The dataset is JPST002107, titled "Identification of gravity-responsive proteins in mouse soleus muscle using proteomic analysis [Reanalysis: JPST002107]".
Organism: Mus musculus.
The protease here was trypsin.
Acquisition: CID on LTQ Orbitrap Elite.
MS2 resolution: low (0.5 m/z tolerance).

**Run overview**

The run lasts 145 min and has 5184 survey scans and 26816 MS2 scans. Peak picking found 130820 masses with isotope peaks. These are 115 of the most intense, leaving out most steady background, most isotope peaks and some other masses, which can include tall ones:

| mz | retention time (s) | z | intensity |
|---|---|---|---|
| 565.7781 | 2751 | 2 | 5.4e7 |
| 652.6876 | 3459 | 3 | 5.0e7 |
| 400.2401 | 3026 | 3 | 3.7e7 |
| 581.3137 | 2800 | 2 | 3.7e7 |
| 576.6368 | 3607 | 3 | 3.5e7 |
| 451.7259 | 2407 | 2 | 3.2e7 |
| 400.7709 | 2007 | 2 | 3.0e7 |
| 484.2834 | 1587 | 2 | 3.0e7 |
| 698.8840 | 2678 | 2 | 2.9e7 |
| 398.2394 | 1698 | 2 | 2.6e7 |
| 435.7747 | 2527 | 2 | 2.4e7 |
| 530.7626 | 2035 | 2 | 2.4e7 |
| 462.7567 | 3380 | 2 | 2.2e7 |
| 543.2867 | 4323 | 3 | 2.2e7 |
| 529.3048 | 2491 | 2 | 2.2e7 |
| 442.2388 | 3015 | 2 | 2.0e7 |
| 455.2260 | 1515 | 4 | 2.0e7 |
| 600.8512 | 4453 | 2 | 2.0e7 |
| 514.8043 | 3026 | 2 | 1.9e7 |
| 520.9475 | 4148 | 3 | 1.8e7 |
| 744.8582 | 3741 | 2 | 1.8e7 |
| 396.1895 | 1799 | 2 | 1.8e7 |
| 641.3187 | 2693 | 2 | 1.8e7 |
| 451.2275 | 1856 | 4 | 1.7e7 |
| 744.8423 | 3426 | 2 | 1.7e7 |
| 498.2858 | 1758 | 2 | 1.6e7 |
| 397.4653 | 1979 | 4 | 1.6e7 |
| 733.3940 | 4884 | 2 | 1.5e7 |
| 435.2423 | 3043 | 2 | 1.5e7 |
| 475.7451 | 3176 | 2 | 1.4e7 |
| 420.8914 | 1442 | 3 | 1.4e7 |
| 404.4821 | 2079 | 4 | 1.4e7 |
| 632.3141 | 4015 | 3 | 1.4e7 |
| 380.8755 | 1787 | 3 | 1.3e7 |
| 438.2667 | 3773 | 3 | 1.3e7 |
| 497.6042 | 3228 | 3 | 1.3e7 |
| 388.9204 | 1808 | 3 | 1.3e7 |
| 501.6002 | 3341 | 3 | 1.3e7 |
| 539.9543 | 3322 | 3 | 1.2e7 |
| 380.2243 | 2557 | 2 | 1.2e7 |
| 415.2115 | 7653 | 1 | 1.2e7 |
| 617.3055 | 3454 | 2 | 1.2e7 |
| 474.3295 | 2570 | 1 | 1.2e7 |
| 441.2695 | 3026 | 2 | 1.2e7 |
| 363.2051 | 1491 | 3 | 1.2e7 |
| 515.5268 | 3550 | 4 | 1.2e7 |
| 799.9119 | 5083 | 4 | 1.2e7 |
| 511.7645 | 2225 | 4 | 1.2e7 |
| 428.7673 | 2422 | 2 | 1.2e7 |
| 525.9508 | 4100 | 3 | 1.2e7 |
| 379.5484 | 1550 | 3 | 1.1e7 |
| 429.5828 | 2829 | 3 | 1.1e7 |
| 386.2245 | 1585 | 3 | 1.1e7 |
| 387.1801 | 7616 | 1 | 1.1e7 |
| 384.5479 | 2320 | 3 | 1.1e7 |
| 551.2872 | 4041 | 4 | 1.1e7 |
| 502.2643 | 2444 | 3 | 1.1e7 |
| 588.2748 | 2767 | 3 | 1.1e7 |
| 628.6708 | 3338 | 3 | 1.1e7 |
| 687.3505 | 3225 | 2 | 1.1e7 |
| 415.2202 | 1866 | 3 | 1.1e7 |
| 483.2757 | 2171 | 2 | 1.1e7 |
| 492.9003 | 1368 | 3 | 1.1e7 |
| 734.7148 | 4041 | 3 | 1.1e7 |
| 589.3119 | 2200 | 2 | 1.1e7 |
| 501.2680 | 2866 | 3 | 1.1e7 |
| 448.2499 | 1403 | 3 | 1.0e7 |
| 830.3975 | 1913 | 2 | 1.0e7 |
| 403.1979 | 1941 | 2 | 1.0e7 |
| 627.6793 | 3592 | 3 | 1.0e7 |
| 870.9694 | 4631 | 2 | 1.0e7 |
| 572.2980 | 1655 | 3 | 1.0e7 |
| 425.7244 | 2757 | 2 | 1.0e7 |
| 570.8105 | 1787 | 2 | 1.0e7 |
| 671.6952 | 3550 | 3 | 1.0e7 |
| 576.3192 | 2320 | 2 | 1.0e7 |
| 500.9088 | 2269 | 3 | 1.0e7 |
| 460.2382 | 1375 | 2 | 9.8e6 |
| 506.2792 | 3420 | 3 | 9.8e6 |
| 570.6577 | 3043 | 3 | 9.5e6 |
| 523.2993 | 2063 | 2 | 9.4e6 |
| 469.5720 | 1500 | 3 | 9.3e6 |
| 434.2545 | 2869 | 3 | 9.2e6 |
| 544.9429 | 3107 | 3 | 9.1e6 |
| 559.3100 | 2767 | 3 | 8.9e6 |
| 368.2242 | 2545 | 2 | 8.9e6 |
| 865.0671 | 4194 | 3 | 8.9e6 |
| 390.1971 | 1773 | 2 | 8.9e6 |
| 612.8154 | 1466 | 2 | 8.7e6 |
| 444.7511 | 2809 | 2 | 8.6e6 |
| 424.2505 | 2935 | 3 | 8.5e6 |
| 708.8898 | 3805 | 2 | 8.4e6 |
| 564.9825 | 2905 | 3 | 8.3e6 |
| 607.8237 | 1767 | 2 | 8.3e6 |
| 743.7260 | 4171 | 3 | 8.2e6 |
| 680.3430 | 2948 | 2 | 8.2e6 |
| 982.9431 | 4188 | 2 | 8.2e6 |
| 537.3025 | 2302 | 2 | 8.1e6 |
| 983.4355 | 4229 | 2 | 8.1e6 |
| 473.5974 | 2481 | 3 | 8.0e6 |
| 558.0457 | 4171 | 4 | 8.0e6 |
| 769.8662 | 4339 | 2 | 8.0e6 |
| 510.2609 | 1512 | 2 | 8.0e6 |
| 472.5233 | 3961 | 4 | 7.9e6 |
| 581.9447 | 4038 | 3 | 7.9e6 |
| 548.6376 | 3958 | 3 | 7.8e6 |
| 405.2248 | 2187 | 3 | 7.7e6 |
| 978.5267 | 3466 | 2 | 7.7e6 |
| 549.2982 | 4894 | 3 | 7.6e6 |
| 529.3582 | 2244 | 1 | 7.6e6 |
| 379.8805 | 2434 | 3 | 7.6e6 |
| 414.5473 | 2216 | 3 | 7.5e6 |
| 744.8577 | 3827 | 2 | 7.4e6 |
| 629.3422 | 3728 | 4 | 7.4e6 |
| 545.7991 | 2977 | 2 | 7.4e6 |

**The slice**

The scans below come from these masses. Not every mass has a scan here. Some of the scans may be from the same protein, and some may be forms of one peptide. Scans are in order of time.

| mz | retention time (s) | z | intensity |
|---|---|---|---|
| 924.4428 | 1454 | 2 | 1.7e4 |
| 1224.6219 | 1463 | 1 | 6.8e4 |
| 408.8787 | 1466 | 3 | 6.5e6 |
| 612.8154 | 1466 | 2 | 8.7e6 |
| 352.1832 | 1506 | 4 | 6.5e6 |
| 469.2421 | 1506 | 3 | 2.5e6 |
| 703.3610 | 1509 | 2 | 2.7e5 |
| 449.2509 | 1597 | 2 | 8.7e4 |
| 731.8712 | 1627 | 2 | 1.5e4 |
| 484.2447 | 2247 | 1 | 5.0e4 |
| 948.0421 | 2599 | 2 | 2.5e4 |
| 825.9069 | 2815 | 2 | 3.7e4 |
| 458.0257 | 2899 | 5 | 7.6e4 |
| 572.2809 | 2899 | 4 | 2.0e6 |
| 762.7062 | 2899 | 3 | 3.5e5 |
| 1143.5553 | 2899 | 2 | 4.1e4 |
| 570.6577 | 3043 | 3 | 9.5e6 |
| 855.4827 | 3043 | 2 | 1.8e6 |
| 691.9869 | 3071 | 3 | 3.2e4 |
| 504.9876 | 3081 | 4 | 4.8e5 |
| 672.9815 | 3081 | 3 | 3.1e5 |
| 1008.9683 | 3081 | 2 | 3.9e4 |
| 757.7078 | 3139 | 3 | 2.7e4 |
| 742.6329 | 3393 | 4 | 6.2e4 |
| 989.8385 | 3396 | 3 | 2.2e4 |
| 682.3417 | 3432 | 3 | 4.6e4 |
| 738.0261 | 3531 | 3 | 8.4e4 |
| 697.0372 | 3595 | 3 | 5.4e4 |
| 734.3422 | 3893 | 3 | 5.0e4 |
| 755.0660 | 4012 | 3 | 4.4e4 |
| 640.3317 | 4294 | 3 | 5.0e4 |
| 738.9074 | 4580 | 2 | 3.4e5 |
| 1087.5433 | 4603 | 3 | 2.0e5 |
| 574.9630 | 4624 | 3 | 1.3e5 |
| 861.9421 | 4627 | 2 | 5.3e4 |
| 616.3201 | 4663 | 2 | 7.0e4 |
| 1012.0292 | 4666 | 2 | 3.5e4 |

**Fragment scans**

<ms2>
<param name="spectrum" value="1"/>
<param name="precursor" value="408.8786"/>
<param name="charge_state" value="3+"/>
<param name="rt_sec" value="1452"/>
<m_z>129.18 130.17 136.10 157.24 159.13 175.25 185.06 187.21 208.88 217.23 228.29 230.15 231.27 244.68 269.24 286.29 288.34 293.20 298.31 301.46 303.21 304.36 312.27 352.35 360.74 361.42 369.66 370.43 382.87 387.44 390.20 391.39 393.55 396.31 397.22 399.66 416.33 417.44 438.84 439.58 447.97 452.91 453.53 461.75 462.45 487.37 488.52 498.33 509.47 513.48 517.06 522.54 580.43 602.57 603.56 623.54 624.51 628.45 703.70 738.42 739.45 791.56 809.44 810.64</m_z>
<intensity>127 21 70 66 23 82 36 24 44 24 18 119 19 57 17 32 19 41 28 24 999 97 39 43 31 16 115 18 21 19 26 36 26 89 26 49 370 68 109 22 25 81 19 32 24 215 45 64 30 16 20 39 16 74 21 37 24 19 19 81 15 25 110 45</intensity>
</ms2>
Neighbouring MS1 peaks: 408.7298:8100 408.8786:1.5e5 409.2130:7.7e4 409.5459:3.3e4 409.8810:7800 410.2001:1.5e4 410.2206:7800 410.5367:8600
Ions assigned: imm(Y) (136.10), y1 (175.25), b2 (230.15), y2 (303.21), b5(2+) (312.27), y6(2+) (352.35), b6(2+) (369.66), b7-H2O(2+) (396.31), y3 (416.33), y3 M+1 (417.44), b8-H2O(2+) (452.91), b8(2+) (461.75), y4 (487.37), y4 M+1 (488.52), y8(2+) (498.33), b6 (738.42), b6 M+1 (739.45), b7 (809.44)
Top candidate: TKYETDAIQR
Confidence in the match: almost certain
Also possible: -

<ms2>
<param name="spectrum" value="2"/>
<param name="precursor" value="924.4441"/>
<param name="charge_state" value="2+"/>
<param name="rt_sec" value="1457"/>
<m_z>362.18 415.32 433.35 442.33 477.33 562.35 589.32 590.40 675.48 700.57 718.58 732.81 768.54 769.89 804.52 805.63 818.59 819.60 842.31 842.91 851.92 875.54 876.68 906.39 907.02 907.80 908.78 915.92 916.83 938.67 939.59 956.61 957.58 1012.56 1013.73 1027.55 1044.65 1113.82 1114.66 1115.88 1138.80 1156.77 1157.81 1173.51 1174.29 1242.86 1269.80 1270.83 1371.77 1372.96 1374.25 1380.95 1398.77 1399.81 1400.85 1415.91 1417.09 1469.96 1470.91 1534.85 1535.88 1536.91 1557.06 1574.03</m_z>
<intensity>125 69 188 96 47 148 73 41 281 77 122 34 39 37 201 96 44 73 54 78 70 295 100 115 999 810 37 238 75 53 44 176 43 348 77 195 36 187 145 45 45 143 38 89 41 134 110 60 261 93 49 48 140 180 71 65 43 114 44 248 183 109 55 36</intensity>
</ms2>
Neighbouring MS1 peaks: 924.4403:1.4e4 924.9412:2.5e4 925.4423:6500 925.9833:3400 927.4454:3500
Ions assigned: y3 (362.18), y4-H2O (415.32), y4 (433.35), b3 (477.33), y5 (562.35), b4-NH3 (589.32), y6 (675.48), y7 (804.52), y7 M+1 (805.63), b6-H2O (818.59), b6-NH3 (819.60), y8 (875.54), y8 M+1 (876.68), b7-NH3 (956.61), b7-NH3 M+1 (957.58), y9 (1012.56), y9 M+1 (1013.73), b8-NH3 (1027.55), b8 (1044.65), y10 (1113.82), y10 M+1 (1114.66), b9 (1173.51), y11 (1242.86), y12 (1371.77), y12 M+1 (1372.96), b11-NH3 (1398.77), y13 (1534.85), y13 M+1 (1535.88)
Top candidate: QK(+57.02)YEETHAELEASQK
Confidence in the match: about even
Also possible: (+57.02)-QKYEETHAELEASQK - less likely

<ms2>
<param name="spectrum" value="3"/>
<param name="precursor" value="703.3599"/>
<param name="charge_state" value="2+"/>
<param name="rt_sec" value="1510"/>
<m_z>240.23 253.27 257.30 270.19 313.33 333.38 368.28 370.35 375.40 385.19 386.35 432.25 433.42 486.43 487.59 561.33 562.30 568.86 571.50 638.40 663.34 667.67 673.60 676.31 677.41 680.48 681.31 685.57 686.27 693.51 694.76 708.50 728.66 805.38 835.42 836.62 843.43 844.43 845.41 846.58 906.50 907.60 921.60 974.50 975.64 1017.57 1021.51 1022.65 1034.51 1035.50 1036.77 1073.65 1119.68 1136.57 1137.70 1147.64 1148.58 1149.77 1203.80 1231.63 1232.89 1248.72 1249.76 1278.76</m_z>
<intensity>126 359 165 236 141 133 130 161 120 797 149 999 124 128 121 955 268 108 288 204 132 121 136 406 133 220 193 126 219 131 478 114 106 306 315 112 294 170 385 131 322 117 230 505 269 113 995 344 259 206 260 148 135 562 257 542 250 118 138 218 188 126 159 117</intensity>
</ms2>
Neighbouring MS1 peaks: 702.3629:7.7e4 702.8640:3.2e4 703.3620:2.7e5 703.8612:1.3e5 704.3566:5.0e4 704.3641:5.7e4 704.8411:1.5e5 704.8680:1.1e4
Ions assigned: b2-NH3 (253.27), b2 (270.19), b3-NH3 (368.28), b3 (385.19), b3 M+1 (386.35), y4 (432.25), y4 M+1 (433.42), y5 (561.33), y5 M+1 (562.30), y9(2+) (568.86), p-H2O(2+) (694.76), b5 (708.50), y7 (835.42), b6 (845.41), b6 M+1 (846.58), b7 (974.50), b7 M+1 (975.64), y8 (1021.51), y8 M+1 (1022.65), b8 (1073.65), y9 (1136.57), y9 M+1 (1137.70), b10 (1231.63)
Top candidate: LRDWHHEVSAR
Confidence in the match: almost certain
Also possible: -

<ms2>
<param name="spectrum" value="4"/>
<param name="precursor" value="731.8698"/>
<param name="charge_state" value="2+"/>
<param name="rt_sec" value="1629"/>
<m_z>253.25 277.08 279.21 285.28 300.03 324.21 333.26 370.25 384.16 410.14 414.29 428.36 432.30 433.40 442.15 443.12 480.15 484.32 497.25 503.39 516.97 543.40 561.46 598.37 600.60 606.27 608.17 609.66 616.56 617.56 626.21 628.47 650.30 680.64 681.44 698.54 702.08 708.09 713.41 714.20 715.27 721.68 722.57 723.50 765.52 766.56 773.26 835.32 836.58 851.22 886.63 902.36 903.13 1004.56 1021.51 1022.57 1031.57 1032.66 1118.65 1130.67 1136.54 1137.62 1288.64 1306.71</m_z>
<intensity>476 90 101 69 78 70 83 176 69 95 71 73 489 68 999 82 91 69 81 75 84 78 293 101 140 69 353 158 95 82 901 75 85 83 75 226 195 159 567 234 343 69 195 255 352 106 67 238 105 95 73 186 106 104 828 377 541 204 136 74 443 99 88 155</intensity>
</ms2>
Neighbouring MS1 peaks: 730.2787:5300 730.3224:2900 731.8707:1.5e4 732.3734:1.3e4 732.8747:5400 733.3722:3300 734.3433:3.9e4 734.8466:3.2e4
Relative to scan 3, this peptide measures about 57.02 Da heavier. The peaks in common include scan 3's y4, y5, y7, y8 and y9. Moved by the same mass: scan 3's b3 to 442.15, b5 to 765.52, b6 to 902.36, b7 to 1031.57, b8 to 1130.67.
Ions assigned: y3 (333.26), y4 (432.30), y4 M+1 (433.40), b3 (442.15), b3 M+1 (443.12), y5-H2O (543.40), y5 (561.46), b4 (628.47), y6 (698.54), b5 (765.52), b5 M+1 (766.56), y7 (835.32), b6 (902.36), y8-NH3 (1004.56), y8 (1021.51), y8 M+1 (1022.57), b7 (1031.57), b7 M+1 (1032.66), b8 (1130.67), y9 (1136.54), y9 M+1 (1137.62), b10 (1288.64)
Top candidate: (+57.02)-LRDWHHEVSAR
Confidence in the match: more likely than not
Also possible: -

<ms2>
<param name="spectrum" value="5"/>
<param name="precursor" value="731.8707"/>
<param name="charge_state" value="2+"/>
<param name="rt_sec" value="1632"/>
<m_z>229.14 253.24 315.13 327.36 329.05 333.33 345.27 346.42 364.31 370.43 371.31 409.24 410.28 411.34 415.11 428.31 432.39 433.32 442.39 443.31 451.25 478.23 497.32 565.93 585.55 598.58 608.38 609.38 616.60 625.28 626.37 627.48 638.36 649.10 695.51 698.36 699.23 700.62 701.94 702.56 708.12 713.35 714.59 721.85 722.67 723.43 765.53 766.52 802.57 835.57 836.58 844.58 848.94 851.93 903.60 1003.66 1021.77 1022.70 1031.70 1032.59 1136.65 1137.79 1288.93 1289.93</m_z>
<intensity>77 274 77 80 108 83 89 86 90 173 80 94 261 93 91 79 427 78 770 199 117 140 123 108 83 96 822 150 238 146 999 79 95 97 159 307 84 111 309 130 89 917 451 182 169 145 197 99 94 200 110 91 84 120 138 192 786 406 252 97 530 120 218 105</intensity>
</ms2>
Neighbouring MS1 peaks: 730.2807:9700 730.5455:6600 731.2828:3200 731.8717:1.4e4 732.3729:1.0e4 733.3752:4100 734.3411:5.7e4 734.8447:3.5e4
Compared with scan 3, this peptide measures about 57.02 Da heavier. The peaks in common include scan 3's y4, y7, y8 and y9. Shifted by that mass: that scan's b2 to 327.36, b3 to 442.39, b5 to 765.53, b7 to 1031.70.
Ions assigned: y2-NH3 (229.14), b2 (327.36), y3 (333.33), y4 (432.39), y4 M+1 (433.32), b3 (442.39), b3 M+1 (443.31), b8(2+) (565.93), y6 (698.36), y6 M+1 (699.23), b5 (765.53), b5 M+1 (766.52), y7 (835.57), y7 M+1 (836.58), y8-H2O or a7 (1003.66), y8 (1021.77), y8 M+1 (1022.70), b7 (1031.70), b7 M+1 (1032.59), y9 (1136.65), y9 M+1 (1137.79)
Top candidate: (+57.02)-LRDWHHEVSAR
Confidence in the match: about even
Also possible: -

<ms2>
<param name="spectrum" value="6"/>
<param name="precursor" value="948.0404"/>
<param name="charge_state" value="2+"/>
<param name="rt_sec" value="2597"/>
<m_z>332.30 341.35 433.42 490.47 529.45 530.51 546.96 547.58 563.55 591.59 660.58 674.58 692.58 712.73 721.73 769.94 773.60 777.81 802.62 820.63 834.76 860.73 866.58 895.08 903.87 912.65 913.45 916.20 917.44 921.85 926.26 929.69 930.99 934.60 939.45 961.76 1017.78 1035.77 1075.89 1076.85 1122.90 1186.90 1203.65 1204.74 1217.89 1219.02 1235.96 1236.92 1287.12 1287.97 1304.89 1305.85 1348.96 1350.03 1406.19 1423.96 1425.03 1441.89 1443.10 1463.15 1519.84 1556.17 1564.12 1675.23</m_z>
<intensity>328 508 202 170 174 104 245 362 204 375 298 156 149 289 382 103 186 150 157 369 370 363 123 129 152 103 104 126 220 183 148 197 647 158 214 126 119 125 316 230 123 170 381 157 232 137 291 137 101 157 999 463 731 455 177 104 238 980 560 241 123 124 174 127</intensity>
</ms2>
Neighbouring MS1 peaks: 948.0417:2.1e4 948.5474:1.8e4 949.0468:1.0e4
Ions assigned: y2 (332.30), b3 (341.35), y3 (433.42), y4-H2O or y9-H2O(2+) (529.45), y4 (547.58), a5 (563.55), b5 (591.59), y5 (660.58), b6-H2O (674.58), b6 (692.58), y12-H2O(2+) (712.73), y12(2+) (721.73), y6 (773.60), b7-H2O (802.62), b7 (820.63), y14(2+) (834.76), y7 (860.73), b8 (934.60), p-H2O(2+) (939.45), y8 (961.76), b9-H2O (1017.78), b9 (1035.77), y9 (1075.89), y9 M+1 (1076.85), b10 (1122.90), y10-NH3 (1186.90), y10 (1203.65), y10 M+1 (1204.74), b11-H2O (1217.89), b11-H2O M+1 (1219.02), b11 (1235.96), b11 M+1 (1236.92), y11 (1304.89), y11 M+1 (1305.85), b12 (1348.96), b12 M+1 (1350.03), y12-H2O (1423.96), y12 (1441.89), b13 (1463.15), b14 (1564.12)
Top candidate: VQLLHTQNTSLINTK(+57.02)K
Confidence in the match: more likely than not
Also possible: VQLLHTQNTSLINTKK(+57.02) - less likely

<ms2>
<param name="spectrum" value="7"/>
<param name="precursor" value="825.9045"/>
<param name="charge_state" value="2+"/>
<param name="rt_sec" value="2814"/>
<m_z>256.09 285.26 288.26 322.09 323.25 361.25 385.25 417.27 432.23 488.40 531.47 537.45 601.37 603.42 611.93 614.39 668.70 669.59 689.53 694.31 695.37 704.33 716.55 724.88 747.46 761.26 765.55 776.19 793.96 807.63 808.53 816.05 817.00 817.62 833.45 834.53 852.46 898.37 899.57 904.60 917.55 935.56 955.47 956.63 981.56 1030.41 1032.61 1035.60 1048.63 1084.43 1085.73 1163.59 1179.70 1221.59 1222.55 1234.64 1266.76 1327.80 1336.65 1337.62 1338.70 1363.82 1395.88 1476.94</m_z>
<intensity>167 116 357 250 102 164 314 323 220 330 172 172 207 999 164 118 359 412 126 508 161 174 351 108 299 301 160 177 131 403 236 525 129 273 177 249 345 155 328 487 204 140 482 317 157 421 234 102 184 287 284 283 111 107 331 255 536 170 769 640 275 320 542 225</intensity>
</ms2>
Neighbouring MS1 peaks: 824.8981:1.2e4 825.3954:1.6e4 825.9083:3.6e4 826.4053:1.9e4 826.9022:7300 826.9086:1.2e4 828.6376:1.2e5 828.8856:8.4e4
Ions assigned: b2 (256.09), y2 (288.26), b3 (385.25), y3 (417.27), y4 (488.40), b5-H2O (601.37), y5 (603.42), y6 (716.55), b6 (747.46), b7 (834.53), y8 (904.60), b8-H2O (917.55), b8 (935.56), y9 (1032.61), b9 (1048.63), b10 (1163.59), y10 (1179.70), b11 (1234.64), y11 (1266.76), b12 (1363.82), y12 (1395.88), b13 (1476.94)
Top candidate: (+57.02)-VVESM(+15.99)QSTLDAEIR
Confidence in the match: more likely than not
Also possible: -

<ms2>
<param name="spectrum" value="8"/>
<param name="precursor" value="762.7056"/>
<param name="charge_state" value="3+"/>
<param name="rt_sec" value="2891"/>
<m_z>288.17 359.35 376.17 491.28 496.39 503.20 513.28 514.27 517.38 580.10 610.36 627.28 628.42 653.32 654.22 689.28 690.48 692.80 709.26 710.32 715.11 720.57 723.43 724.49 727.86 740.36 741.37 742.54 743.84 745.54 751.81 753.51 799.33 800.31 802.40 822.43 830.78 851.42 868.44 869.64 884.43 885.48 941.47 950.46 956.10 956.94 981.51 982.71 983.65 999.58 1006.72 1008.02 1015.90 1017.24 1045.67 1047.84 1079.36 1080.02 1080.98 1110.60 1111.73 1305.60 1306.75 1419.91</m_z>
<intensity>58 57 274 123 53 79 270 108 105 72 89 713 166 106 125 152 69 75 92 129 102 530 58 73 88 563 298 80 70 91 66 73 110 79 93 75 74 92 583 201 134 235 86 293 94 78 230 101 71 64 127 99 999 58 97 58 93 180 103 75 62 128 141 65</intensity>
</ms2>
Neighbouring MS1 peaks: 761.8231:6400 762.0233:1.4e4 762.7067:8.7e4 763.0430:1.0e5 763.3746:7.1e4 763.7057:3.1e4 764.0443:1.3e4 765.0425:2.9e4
Ions assigned: y3 (376.17), y8(2+) (491.28), y4 (513.28), y4 M+1 (514.27), b4 (517.38), y5 (627.28), y5 M+1 (628.42), b11(2+) (653.32), b6 (689.28), b12(2+) (710.32), y6-NH3 (723.43), y6 (740.36), y6 M+1 (741.37), y13(2+) (799.33), b7 (802.40), y7-NH3 (851.42), y7 (868.44), y7 M+1 (869.64), y15(2+) (885.48), b16(2+) (956.10), y8 (981.51), y8 M+1 (982.71), b17(2+) (999.58), y17(2+) (1015.90), y18(2+) (1079.36), y9 (1110.60), y9 M+1 (1111.73), b11 (1305.60)
Top candidate: KKMEGDLNEMEIQLNHSNR
Confidence in the match: almost certain
Also possible: -

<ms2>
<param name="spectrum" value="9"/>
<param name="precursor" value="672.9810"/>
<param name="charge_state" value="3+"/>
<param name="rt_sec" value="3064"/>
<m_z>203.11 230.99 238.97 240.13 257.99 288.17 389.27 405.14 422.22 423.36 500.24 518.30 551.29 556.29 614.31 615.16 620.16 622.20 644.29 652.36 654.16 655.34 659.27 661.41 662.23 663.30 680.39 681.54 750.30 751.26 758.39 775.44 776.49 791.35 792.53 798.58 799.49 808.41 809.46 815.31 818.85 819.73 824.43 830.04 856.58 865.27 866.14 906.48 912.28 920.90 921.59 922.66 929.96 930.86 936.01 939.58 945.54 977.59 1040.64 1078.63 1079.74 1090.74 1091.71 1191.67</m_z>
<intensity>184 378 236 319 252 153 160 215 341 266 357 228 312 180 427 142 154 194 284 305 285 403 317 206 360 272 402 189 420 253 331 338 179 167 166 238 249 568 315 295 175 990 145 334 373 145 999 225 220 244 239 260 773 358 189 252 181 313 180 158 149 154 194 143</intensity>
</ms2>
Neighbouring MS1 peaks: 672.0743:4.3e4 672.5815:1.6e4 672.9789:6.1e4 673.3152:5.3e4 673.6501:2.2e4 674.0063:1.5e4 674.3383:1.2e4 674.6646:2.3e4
Ions assigned: b3 (288.17), b4 (389.27), y3 (422.22), b5-H2O (500.24), b5 (518.30), y4 (551.29), y9(2+) (556.29), y10(2+) (622.20), y16(3+) (644.29), y5 (680.39), y5 M+1 (681.54), y12(2+) (750.30), b7-NH3 (758.39), b7 (775.44), b7 M+1 (776.49), b14(2+) (798.58), y6 (808.41), y6 M+1 (809.46), y13(2+) (815.31), b8 (906.48), y15(2+) (929.96), b16(2+) (936.01), y7 (939.58), b9 (977.59), y8 (1040.64), b10 (1078.63)
Top candidate: SAETEKEMATMKEEFQK
Confidence in the match: almost certain
Also possible: -

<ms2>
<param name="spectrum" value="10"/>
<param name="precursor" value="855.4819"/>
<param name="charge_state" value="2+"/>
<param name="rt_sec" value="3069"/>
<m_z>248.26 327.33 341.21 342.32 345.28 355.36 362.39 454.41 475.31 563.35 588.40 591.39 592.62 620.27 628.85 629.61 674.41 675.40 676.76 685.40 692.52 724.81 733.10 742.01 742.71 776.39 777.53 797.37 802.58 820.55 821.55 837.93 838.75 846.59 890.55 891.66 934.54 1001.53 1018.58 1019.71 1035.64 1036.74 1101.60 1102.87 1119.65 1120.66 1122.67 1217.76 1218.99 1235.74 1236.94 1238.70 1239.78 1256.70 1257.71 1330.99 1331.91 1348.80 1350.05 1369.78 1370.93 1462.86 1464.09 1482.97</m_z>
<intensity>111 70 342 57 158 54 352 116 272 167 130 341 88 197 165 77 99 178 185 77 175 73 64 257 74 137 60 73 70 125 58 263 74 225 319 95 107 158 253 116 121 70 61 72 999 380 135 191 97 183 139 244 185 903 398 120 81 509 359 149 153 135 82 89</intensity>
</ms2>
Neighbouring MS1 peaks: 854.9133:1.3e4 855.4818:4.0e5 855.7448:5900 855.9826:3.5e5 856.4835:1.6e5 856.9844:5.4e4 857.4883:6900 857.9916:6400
Ions assigned: y2 (248.26), b3 (341.21), y3-NH3 (345.28), y3 (362.39), b4 (454.41), y4 (475.31), a5 (563.35), y5 (588.40), b5 (591.39), y11(2+) (628.85), b6-H2O (674.41), y6 or b6-NH3 (675.40), y12(2+) (685.40), b6 (692.52), y13-H2O(2+) (733.10), y13(2+) (742.01), y7 (776.39), y7 M+1 (777.53), b7-H2O (802.58), b7 (820.55), b7 M+1 (821.55), p-H2O(2+) (846.59), y8 (890.55), y8 M+1 (891.66), b8 (934.54), y9-NH3 (1001.53), y9 (1018.58), y9 M+1 (1019.71), b9 (1035.64), b9 M+1 (1036.74), y10-H2O (1101.60), y10 (1119.65), y10 M+1 (1120.66), b10 (1122.67), b11-H2O (1217.76), b11 (1235.74), y11-H2O (1238.70), y11-H2O M+1 (1239.78), y11 (1256.70), y11 M+1 (1257.71), b12 (1348.80), y12 (1369.78), y12 M+1 (1370.93), b13 (1462.86), y13 (1482.97)
Top candidate: VQLLHTQNTSLINTK
Confidence in the match: almost certain
Also possible: -

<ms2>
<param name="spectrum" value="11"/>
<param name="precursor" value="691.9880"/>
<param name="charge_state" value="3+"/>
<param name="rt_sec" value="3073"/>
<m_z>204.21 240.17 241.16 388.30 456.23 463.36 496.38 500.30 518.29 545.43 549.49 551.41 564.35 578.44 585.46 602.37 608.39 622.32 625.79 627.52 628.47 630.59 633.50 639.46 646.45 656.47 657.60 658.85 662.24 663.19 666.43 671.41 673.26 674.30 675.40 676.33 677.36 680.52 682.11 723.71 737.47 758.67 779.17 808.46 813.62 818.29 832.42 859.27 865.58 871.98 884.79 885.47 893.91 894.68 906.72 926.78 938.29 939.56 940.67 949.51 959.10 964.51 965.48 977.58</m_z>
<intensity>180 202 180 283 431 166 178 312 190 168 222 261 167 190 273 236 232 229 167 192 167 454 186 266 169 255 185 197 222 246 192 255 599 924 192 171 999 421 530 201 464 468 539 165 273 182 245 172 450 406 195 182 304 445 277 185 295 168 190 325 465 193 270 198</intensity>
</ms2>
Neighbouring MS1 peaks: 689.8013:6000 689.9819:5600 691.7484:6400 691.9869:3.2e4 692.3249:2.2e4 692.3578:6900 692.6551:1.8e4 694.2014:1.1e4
Ions assigned: no assignments
Top candidate: no confident match

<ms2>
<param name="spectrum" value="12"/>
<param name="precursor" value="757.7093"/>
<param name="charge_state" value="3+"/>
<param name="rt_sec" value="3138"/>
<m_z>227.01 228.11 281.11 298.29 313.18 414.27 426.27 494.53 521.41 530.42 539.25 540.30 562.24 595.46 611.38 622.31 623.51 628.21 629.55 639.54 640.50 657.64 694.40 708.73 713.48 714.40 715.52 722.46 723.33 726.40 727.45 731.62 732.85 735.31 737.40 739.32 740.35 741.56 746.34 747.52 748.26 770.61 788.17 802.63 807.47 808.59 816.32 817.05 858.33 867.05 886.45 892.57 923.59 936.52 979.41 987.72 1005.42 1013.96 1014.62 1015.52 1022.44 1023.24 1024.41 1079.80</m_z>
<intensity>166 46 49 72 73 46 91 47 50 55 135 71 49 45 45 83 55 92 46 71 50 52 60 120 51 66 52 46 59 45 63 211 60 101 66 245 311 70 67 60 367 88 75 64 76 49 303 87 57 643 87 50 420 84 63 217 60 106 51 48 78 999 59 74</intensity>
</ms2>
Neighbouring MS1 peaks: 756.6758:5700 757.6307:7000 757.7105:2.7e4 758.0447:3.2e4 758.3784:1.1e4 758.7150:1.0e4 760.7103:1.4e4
Ions assigned: b2 (227.01), b3 (298.29), b4 (426.27), b5-H2O (521.41), b5 (539.25), b6-H2O (622.31), y12(2+) (737.40), a8 (770.61), y14(2+) (816.32), y15(2+) (867.05), y16(2+) (923.59), y8 (936.52), y17(2+) (987.72), y18-H2O(2+) (1013.96), y18(2+) (1023.24)
Top candidate: ILAQITGTEH(+57.02)LTESENDNTK
Confidence in the match: about even
Also possible: ILAQITGTE(+57.02)HLTESENDNTK - less likely; ILAQITGTEHLTE(+57.02)SENDNTK - less likely

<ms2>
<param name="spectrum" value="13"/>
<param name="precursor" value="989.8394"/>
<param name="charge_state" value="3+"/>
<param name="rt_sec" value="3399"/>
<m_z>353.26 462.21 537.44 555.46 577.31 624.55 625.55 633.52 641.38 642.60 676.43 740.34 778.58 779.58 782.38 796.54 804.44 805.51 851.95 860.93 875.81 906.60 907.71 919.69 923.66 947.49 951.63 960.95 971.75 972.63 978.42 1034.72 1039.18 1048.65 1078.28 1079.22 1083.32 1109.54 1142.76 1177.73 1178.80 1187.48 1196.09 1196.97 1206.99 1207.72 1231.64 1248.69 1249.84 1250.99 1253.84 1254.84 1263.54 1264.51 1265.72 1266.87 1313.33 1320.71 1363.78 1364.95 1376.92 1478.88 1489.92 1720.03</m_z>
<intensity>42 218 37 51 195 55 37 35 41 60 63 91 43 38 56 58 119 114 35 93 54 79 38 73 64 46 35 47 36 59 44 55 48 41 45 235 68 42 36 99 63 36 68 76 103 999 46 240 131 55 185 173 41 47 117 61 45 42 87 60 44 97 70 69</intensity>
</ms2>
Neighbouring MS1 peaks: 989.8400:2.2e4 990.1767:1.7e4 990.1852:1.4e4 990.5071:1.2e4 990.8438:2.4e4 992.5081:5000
Ions assigned: y4 (462.21), y5 (577.31), b6 (641.38), y6 (676.43), b13(2+) (740.34), b7 (778.58), b14(2+) (796.54), y7 (804.44), b8 (906.60), b8 M+1 (907.71), y8 (919.69), b9 (1034.72), y9 (1048.65), y10 (1177.73), y10 M+1 (1178.80), y11 or b11 (1248.69), b22(2+) (1253.84), y22(2+) (1264.51), b12 (1363.78), b12 M+1 (1364.95), y12 (1376.92), b13 (1478.88), y13 (1489.92)
Top candidate: KALQEAHQQTLDDLQAEEDKVN(+0.98)TLTK
Confidence in the match: almost certain
Also possible: -

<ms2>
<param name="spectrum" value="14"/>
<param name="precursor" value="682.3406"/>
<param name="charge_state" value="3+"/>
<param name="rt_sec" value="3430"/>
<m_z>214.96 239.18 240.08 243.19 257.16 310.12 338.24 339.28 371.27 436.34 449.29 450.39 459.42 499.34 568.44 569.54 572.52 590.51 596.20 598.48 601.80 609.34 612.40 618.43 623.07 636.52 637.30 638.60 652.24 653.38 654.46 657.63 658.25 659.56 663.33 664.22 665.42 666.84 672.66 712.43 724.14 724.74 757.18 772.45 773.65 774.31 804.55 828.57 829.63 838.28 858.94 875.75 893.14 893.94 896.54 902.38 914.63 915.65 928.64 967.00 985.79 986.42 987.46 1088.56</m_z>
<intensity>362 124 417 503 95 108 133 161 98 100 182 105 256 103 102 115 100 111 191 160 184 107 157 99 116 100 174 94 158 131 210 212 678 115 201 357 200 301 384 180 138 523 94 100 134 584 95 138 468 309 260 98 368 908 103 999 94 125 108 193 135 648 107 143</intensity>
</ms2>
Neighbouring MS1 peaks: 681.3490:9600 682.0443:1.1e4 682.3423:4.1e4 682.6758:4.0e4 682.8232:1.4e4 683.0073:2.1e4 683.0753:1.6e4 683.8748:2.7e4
Ions assigned: a2 (214.96), b2 (243.19), y2-H2O (257.16), b3 (371.27), b4 (499.34), b5 (598.48), y15(3+) (601.80), y10(2+) (609.34), b11(2+) (636.52), y11(2+) (666.84), y12(2+) (724.74), y6 (774.31), b7 (828.57), y14(2+) (838.28), y15(2+) (902.38)
Top candidate: LEQQVDDLE(+57.02)GSLEQEKK
Confidence in the match: less likely
Also possible: LEQQVDDLEGSLEQEK(+57.02)K - less likely; LEQQVDDLEGSLE(+57.02)QEKK - less likely

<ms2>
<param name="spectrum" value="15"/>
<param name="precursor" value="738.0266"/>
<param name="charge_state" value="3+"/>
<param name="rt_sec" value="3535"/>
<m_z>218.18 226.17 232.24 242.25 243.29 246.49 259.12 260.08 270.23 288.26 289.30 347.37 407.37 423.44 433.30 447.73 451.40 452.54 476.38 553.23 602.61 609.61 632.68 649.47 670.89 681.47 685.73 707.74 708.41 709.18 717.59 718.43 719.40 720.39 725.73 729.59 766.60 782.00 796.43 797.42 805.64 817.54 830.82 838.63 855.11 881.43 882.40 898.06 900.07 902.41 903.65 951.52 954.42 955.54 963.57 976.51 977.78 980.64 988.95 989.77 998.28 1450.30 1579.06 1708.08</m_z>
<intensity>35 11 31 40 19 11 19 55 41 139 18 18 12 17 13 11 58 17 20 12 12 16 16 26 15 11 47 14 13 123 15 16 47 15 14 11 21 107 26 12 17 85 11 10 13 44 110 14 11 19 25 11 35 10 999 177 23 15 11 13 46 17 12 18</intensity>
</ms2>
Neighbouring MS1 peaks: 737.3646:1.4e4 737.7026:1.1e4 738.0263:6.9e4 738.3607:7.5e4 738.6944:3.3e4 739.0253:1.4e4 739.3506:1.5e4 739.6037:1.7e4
Ions assigned: y2 (218.18), a2 (260.08), b2-H2O (270.23), b2 (288.26), b3 (451.40), b3 M+1 (452.54), y12(2+) (709.18), y13(2+) (766.60), b6 (796.43), b6 M+1 (797.42), y15(2+) (881.43), b16(2+) (998.28)
Top candidate: TK(+58.01)YETDAIQRTEELEEAK
Confidence in the match: more likely than not
Also possible: -

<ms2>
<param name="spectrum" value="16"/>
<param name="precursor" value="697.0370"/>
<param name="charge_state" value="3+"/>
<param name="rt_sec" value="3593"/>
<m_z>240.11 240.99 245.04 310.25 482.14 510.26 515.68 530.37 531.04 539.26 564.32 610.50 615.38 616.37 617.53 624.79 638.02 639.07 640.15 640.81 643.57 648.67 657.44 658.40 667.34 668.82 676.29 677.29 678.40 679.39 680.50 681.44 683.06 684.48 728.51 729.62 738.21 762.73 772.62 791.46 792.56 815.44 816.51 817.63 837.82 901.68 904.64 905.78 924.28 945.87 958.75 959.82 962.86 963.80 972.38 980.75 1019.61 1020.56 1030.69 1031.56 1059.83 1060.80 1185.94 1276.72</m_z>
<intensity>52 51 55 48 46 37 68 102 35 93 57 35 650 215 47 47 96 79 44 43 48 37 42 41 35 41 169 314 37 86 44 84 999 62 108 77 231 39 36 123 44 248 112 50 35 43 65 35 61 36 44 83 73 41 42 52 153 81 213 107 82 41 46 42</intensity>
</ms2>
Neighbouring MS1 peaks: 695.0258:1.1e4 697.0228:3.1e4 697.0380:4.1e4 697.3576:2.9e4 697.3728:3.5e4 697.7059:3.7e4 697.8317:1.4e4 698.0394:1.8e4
Ions assigned: y2 (310.25), y4 (539.26), y5 (676.29), y6 (791.46), y6 M+1 (792.56), y7 (904.64), y7 M+1 (905.78), y16(2+) (924.28), y17(2+) (959.82), y8 (1019.61), y8 M+1 (1020.56), y11 (1276.72)
Top candidate: K(+43.01)ASEKLLGSIDIDHTQYK
Confidence in the match: less likely
Also possible: KASEK(+43.01)LLGSIDIDHTQYK - less likely; (+43.01)-KASEKLLGSIDIDHTQYK - less likely

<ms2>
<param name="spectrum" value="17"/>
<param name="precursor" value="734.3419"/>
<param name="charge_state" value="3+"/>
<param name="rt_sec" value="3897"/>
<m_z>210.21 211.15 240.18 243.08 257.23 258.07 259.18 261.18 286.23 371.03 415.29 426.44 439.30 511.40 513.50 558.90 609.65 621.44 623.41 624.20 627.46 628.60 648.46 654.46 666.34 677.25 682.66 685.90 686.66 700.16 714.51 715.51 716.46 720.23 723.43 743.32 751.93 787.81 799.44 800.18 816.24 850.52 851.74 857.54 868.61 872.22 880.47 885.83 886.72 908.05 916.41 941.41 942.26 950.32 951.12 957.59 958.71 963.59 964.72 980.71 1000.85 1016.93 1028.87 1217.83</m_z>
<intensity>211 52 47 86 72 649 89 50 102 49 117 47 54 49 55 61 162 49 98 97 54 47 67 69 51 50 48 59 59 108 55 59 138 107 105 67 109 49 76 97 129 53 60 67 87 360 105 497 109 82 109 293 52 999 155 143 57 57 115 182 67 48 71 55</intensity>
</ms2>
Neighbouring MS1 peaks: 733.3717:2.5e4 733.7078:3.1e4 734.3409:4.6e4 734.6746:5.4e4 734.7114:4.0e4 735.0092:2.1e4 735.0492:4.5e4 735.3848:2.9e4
Relative to scan 8, this peptide measures about 85.09 Da lighter. Recurring here: scan 8's y5, y7, y13(2+) and y15(2+).
Ions assigned: y4(2+) (257.23), b2-NH3 (286.23), b15(3+) (609.65), y10(2+) (621.44), y5 (627.46), y11(2+) (685.90), b6-NH3 (700.16), y6-NH3 (723.43), b13(2+) (787.81), y13(2+) (799.44), y7-H2O (850.52), y7 (868.61), y15(2+) (885.83), y16-NH3(2+) or y16-H2O(2+) (941.41), y16(2+) (950.32), y8-H2O (963.59)
Top candidate: K(+43.01)MEGDLNEMEIQLNHSNR
Confidence in the match: about even
Also possible: (+43.01)-KMEGDLNEMEIQLNHSNR - less likely

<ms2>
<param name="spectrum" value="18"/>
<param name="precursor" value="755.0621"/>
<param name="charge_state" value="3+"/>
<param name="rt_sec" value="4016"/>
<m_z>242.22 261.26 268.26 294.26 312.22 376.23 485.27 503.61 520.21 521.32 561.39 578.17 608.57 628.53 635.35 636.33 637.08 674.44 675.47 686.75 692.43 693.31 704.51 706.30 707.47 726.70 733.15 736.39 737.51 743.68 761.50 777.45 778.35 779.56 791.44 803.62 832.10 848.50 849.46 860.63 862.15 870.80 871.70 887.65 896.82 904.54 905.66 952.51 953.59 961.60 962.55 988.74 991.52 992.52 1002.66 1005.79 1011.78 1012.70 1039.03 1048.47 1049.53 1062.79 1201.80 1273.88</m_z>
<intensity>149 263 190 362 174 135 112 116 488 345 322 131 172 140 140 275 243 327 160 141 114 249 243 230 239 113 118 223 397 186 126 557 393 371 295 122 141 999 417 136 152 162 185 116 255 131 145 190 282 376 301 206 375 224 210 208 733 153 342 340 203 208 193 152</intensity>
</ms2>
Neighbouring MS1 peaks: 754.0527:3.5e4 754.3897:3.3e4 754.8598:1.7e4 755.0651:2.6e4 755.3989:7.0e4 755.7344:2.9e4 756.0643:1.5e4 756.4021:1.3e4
Ions assigned: b2 (242.22), y3 (261.26), y4 (376.23), y5 (561.39), y12(2+) (637.08), y6 (674.44), y6 M+1 (675.47), y7 (761.50), y8 (848.50), y8 M+1 (849.46), y9 (961.60), b9 (991.52), b9 M+1 (992.52), y19(2+) (1011.78), b11 (1201.80)
Top candidate: LQGGKDFNMPLTISSLK(+57.02)DGGK
Confidence in the match: about even
Also possible: LQGGKDFNMPLTISSLKD(+57.02)GGK - less likely

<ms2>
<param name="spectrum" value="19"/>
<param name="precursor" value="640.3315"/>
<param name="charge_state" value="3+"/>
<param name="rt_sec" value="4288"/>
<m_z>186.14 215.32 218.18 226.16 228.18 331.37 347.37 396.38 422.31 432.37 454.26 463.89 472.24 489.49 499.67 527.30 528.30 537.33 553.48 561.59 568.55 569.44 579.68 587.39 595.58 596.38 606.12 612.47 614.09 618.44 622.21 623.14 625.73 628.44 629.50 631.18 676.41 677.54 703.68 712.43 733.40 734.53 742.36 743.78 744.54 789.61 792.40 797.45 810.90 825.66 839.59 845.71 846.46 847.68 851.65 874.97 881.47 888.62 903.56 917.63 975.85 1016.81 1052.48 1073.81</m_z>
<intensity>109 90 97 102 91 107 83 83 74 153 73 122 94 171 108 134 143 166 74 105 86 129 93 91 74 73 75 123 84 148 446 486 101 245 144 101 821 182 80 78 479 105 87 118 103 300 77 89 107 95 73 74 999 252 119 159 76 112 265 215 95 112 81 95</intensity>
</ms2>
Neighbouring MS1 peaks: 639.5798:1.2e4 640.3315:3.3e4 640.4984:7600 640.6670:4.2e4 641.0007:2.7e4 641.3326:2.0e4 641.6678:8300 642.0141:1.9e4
Ions assigned: y2 (218.18), y3 (331.37), y4 (432.37), b9(2+) (537.33), y5 (561.59), b5-H2O (595.58), b11(2+) (622.21), y6 (676.41), y6 M+1 (677.54), b6 (742.36), y7 (789.61), y8 (846.46), b15(2+) (851.65), y9 (917.63)
Top candidate: (+57.02)-VKNLTEEMAGLDETIAK
Confidence in the match: less likely
Also possible: VK(+57.02)NLTEEMAGLDETIAK - less likely; VKNLTEEM(+57.02)AGLDETIAK - less likely; VKNLTE(+57.02)EMAGLDETIAK - less likely

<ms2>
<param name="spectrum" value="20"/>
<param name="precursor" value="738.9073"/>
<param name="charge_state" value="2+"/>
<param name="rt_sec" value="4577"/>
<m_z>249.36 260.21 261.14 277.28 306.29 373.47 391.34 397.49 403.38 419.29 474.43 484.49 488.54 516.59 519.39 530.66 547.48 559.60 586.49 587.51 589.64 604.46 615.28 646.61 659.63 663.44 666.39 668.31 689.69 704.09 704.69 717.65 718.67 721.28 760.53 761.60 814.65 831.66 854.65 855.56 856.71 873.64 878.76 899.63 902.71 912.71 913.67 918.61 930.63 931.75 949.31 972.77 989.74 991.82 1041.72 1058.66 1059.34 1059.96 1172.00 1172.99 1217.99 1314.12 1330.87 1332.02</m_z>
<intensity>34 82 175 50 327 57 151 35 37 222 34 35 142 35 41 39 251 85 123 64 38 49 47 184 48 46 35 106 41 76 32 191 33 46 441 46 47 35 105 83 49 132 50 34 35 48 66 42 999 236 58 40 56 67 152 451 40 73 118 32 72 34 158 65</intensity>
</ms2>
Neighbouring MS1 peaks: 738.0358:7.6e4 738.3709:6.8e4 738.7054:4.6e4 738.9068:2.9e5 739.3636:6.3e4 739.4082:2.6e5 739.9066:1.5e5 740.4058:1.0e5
Ions assigned: y2 (260.21), b3 (306.29), y3 (373.47), a4 (391.34), b4 (419.29), y4 (488.54), a5 (519.39), b5 (547.48), y5 (559.60), b6-H2O or y11(2+) (586.49), b6 (604.46), y6 (646.61), y12(2+) (668.31), b7 (717.65), b7 M+1 (718.67), y7 (760.53), y7 M+1 (761.60), b8-NH3 (814.65), b8 (831.66), y8 (873.64), y9-H2O (912.71), y9-NH3 (913.67), b9 (918.61), y9 (930.63), y9 M+1 (931.75), b10-NH3 (972.77), b10 (989.74), y10-NH3 (1041.72), y10 (1058.66), y11 (1172.00), y11 M+1 (1172.99), b13 (1330.87), b13 M+1 (1332.02)
Top candidate: AAYLQGLNSADLLK
Confidence in the match: almost certain
Also possible: -

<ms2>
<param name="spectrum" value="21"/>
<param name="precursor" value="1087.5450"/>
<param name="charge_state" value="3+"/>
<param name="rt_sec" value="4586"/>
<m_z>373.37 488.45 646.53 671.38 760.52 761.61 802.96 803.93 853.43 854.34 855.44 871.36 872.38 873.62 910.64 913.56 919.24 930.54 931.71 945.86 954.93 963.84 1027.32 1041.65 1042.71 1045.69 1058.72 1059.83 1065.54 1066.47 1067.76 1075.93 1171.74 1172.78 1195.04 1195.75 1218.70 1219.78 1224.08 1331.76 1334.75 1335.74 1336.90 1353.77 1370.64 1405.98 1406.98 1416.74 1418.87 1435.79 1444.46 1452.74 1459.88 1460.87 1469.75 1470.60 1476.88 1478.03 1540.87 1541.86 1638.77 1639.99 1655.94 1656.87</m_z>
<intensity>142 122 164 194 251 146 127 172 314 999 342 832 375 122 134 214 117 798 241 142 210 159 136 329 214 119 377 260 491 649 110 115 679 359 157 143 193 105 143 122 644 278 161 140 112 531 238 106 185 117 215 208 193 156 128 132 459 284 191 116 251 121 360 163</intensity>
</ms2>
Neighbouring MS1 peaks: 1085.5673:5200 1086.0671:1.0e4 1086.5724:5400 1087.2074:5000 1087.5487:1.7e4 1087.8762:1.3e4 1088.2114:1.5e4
Ions assigned: y3 (373.37), y4 (488.45), y6 (646.53), b5 (671.38), y7 (760.52), y7 M+1 (761.61), y15(2+) (802.96), b7-H2O (853.43), b7 (871.36), b7 M+1 (872.38), y9-NH3 (913.56), y9 (930.54), y9 M+1 (931.71), y18(2+) (945.86), y10-NH3 (1041.65), y10-NH3 M+1 (1042.71), y10 (1058.72), y10 M+1 (1059.83), b9-H2O (1065.54), b9-NH3 (1066.47), y11 (1171.74), y11 M+1 (1172.78), y23(2+) (1195.04), y12 (1334.75), y12 M+1 (1335.74), b12 (1370.64), y13 (1405.98), y13 M+1 (1406.98), b27(2+) (1444.46), b13-NH3 (1452.74), y14-NH3 (1459.88), y14-NH3 M+1 (1460.87), b13 (1469.75), b13 M+1 (1470.60), y14 (1476.88), y14 M+1 (1478.03), b14 (1540.87), b14 M+1 (1541.86), b15-NH3 (1638.77)
Top candidate: QREEQAEPDGTEVADKAAYLQGLNSADLLK selected as M+1
Confidence in the match: highly likely
Also possible: -

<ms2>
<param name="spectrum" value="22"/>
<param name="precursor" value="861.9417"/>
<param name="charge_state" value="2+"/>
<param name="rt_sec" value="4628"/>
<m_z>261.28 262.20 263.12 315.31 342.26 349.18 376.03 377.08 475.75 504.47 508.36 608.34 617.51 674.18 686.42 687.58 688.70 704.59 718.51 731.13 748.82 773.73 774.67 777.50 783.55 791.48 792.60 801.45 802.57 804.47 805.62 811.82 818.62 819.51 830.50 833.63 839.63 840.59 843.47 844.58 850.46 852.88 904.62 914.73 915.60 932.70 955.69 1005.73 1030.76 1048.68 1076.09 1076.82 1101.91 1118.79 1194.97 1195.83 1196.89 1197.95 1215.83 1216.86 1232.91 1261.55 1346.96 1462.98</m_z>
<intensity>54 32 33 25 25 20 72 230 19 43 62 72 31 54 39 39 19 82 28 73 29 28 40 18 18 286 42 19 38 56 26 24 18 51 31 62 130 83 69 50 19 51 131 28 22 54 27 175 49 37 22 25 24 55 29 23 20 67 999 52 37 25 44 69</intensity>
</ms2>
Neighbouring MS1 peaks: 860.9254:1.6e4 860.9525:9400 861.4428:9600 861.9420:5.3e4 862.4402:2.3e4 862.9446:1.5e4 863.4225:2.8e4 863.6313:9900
Ions assigned: y3 (261.28), b2 (263.12), a3 (349.18), b3 (377.08), y5 (504.47), b4 (508.36), y6 (617.51), y13(2+) (674.18), y7-H2O (686.42), y7 (704.59), b6 (718.51), y14(2+) (731.13), y8 or a7 (791.48), b7-H2O (801.45), b7-NH3 (802.57), b7 (819.51), y9 (904.62), b8 (932.70), y10 (1005.73), y11 (1118.79), y12 (1215.83), y12 M+1 (1216.86), y13 (1346.96), b13 (1462.98)
Top candidate: DFNMPLTISSLKDGGK
Confidence in the match: almost certain
Also possible: -

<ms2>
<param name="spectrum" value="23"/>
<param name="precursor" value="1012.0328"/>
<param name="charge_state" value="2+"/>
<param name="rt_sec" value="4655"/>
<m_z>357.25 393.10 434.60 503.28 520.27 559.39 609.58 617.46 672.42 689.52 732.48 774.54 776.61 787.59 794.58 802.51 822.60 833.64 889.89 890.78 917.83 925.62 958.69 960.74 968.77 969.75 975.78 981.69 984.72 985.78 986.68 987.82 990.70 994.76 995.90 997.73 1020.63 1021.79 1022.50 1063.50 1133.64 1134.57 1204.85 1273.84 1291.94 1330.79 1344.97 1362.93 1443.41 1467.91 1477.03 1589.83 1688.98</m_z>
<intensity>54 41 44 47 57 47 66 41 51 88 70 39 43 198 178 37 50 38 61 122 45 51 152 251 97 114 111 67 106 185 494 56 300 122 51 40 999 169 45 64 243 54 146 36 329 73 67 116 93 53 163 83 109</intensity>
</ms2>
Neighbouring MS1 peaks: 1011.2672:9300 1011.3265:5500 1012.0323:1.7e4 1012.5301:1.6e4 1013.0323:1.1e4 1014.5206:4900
Ions assigned: y5 (609.58), b6 (732.48), y7-H2O (776.61), y7 (794.58), b7-NH3 (802.51), b8 (890.78), a9 (975.78), b9-H2O (985.78), b9-NH3 (986.68), b9-NH3 M+1 (987.82), y9 (1020.63), y9 M+1 (1021.79), y10 (1133.64), y10 M+1 (1134.57), y11 (1204.85), y12-H2O (1273.84), y12 (1291.94), y13-H2O (1344.97), y13 (1362.93)
Top candidate: YRILN(+0.98)ASAIPEGQFIDSK
Confidence in the match: more likely than not
Also possible: YRILNASAIPEGQFIDSK selected as M+1 - less likely

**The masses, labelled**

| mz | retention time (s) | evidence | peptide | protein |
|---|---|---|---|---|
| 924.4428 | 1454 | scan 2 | QK(+57.02)YEETHAELEASQK (only a guess) | Myh2 (or a close relative), if the peptide is right |
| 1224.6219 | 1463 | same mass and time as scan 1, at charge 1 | TKYETDAIQR | Myh2 (or a close relative) |
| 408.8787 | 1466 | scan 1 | TKYETDAIQR | Myh2 (or a close relative) |
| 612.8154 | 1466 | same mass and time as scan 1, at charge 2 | TKYETDAIQR | Myh2 (or a close relative) |
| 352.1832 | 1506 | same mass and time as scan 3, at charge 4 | LRDWHHEVSAR | Pdlim5 |
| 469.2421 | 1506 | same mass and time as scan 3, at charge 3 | LRDWHHEVSAR | Pdlim5 |
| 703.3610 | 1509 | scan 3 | LRDWHHEVSAR | Pdlim5 |
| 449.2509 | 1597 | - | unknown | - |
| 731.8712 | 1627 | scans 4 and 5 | (+57.02)-LRDWHHEVSAR (uncertain) | Pdlim5, if the peptide is right |
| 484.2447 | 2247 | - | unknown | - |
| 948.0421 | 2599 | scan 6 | VQLLHTQNTSLINTK(+57.02)K (uncertain) | Myh2 (or a close relative), if the peptide is right |
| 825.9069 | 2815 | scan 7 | (+57.02)-VVESM(+15.99)QSTLDAEIR (uncertain) | Myh2 (or a close relative), if the peptide is right |
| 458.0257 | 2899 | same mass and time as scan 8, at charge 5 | KKMEGDLNEMEIQLNHSNR | Myh2 (or a close relative) |
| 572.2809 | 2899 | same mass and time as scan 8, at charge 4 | KKMEGDLNEMEIQLNHSNR | Myh2 (or a close relative) |
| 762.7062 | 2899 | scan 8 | KKMEGDLNEMEIQLNHSNR | Myh2 (or a close relative) |
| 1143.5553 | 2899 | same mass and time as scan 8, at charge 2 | KKMEGDLNEMEIQLNHSNR | Myh2 (or a close relative) |
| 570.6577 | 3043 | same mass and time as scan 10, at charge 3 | VQLLHTQNTSLINTK | Myh2 (or a close relative) |
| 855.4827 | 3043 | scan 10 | VQLLHTQNTSLINTK | Myh2 (or a close relative) |
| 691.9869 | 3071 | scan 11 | unknown | - |
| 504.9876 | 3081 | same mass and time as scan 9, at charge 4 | SAETEKEMATMKEEFQK | Myh2 (or a close relative) |
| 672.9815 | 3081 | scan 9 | SAETEKEMATMKEEFQK | Myh2 (or a close relative) |
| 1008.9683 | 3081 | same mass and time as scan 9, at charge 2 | SAETEKEMATMKEEFQK | Myh2 (or a close relative) |
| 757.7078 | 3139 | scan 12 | ILAQITGTEH(+57.02)LTESENDNTK (only a guess) | Pdlim5, if the peptide is right |
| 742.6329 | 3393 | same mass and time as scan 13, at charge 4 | KALQEAHQQTLDDLQAEEDKVN(+0.98)TLTK | Myh2 (or a close relative) |
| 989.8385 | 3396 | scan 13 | KALQEAHQQTLDDLQAEEDKVN(+0.98)TLTK | Myh2 (or a close relative) |
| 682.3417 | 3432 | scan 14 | LEQQVDDLE(+57.02)GSLEQEKK (only a guess) | Myh2 (or a close relative), if the peptide is right |
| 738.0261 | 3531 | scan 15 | TK(+58.01)YETDAIQRTEELEEAK (uncertain) | Myh2 (or a close relative), if the peptide is right |
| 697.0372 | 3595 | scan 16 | K(+43.01)ASEKLLGSIDIDHTQYK (site uncertain) | Myh2 (or a close relative) |
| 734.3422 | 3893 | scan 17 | K(+43.01)MEGDLNEMEIQLNHSNR (site uncertain) | Myh2 (or a close relative) |
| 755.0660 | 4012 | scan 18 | LQGGKDFNMPLTISSLK(+57.02)DGGK (uncertain) | Pdlim5, if the peptide is right |
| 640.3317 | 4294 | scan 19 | (+57.02)-VKNLTEEMAGLDETIAK (only a guess) | Myh2 (or a close relative), if the peptide is right |
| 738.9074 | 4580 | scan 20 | AAYLQGLNSADLLK | Myh2 |
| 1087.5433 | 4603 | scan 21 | QREEQAEPDGTEVADKAAYLQGLNSADLLK selected as M+1 | Myh2 |
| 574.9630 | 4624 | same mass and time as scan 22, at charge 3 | DFNMPLTISSLKDGGK | Pdlim5 |
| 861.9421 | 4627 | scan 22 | DFNMPLTISSLKDGGK | Pdlim5 |
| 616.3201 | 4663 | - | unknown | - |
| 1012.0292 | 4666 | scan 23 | YRILN(+0.98)ASAIPEGQFIDSK (uncertain) | a variant or close relative of Myh2 |

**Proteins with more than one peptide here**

- Scans 1, 8, 9, 10, 13, 16, 17, 20, 21 and 23: 10 peptides of Myosin-2 (Myh2, G3UW82) or of its close relatives. Scans 2, 6, 7, 14, 15 and 19 may belong here too.
- Scans 3 and 22: 2 peptides of PDZ and LIM domain 5 (Pdlim5, Q9CRA2). These scans cover residues 23-38 and 199-209 of its 214 residues. Scans 4, 5, 12 and 18 may belong here too.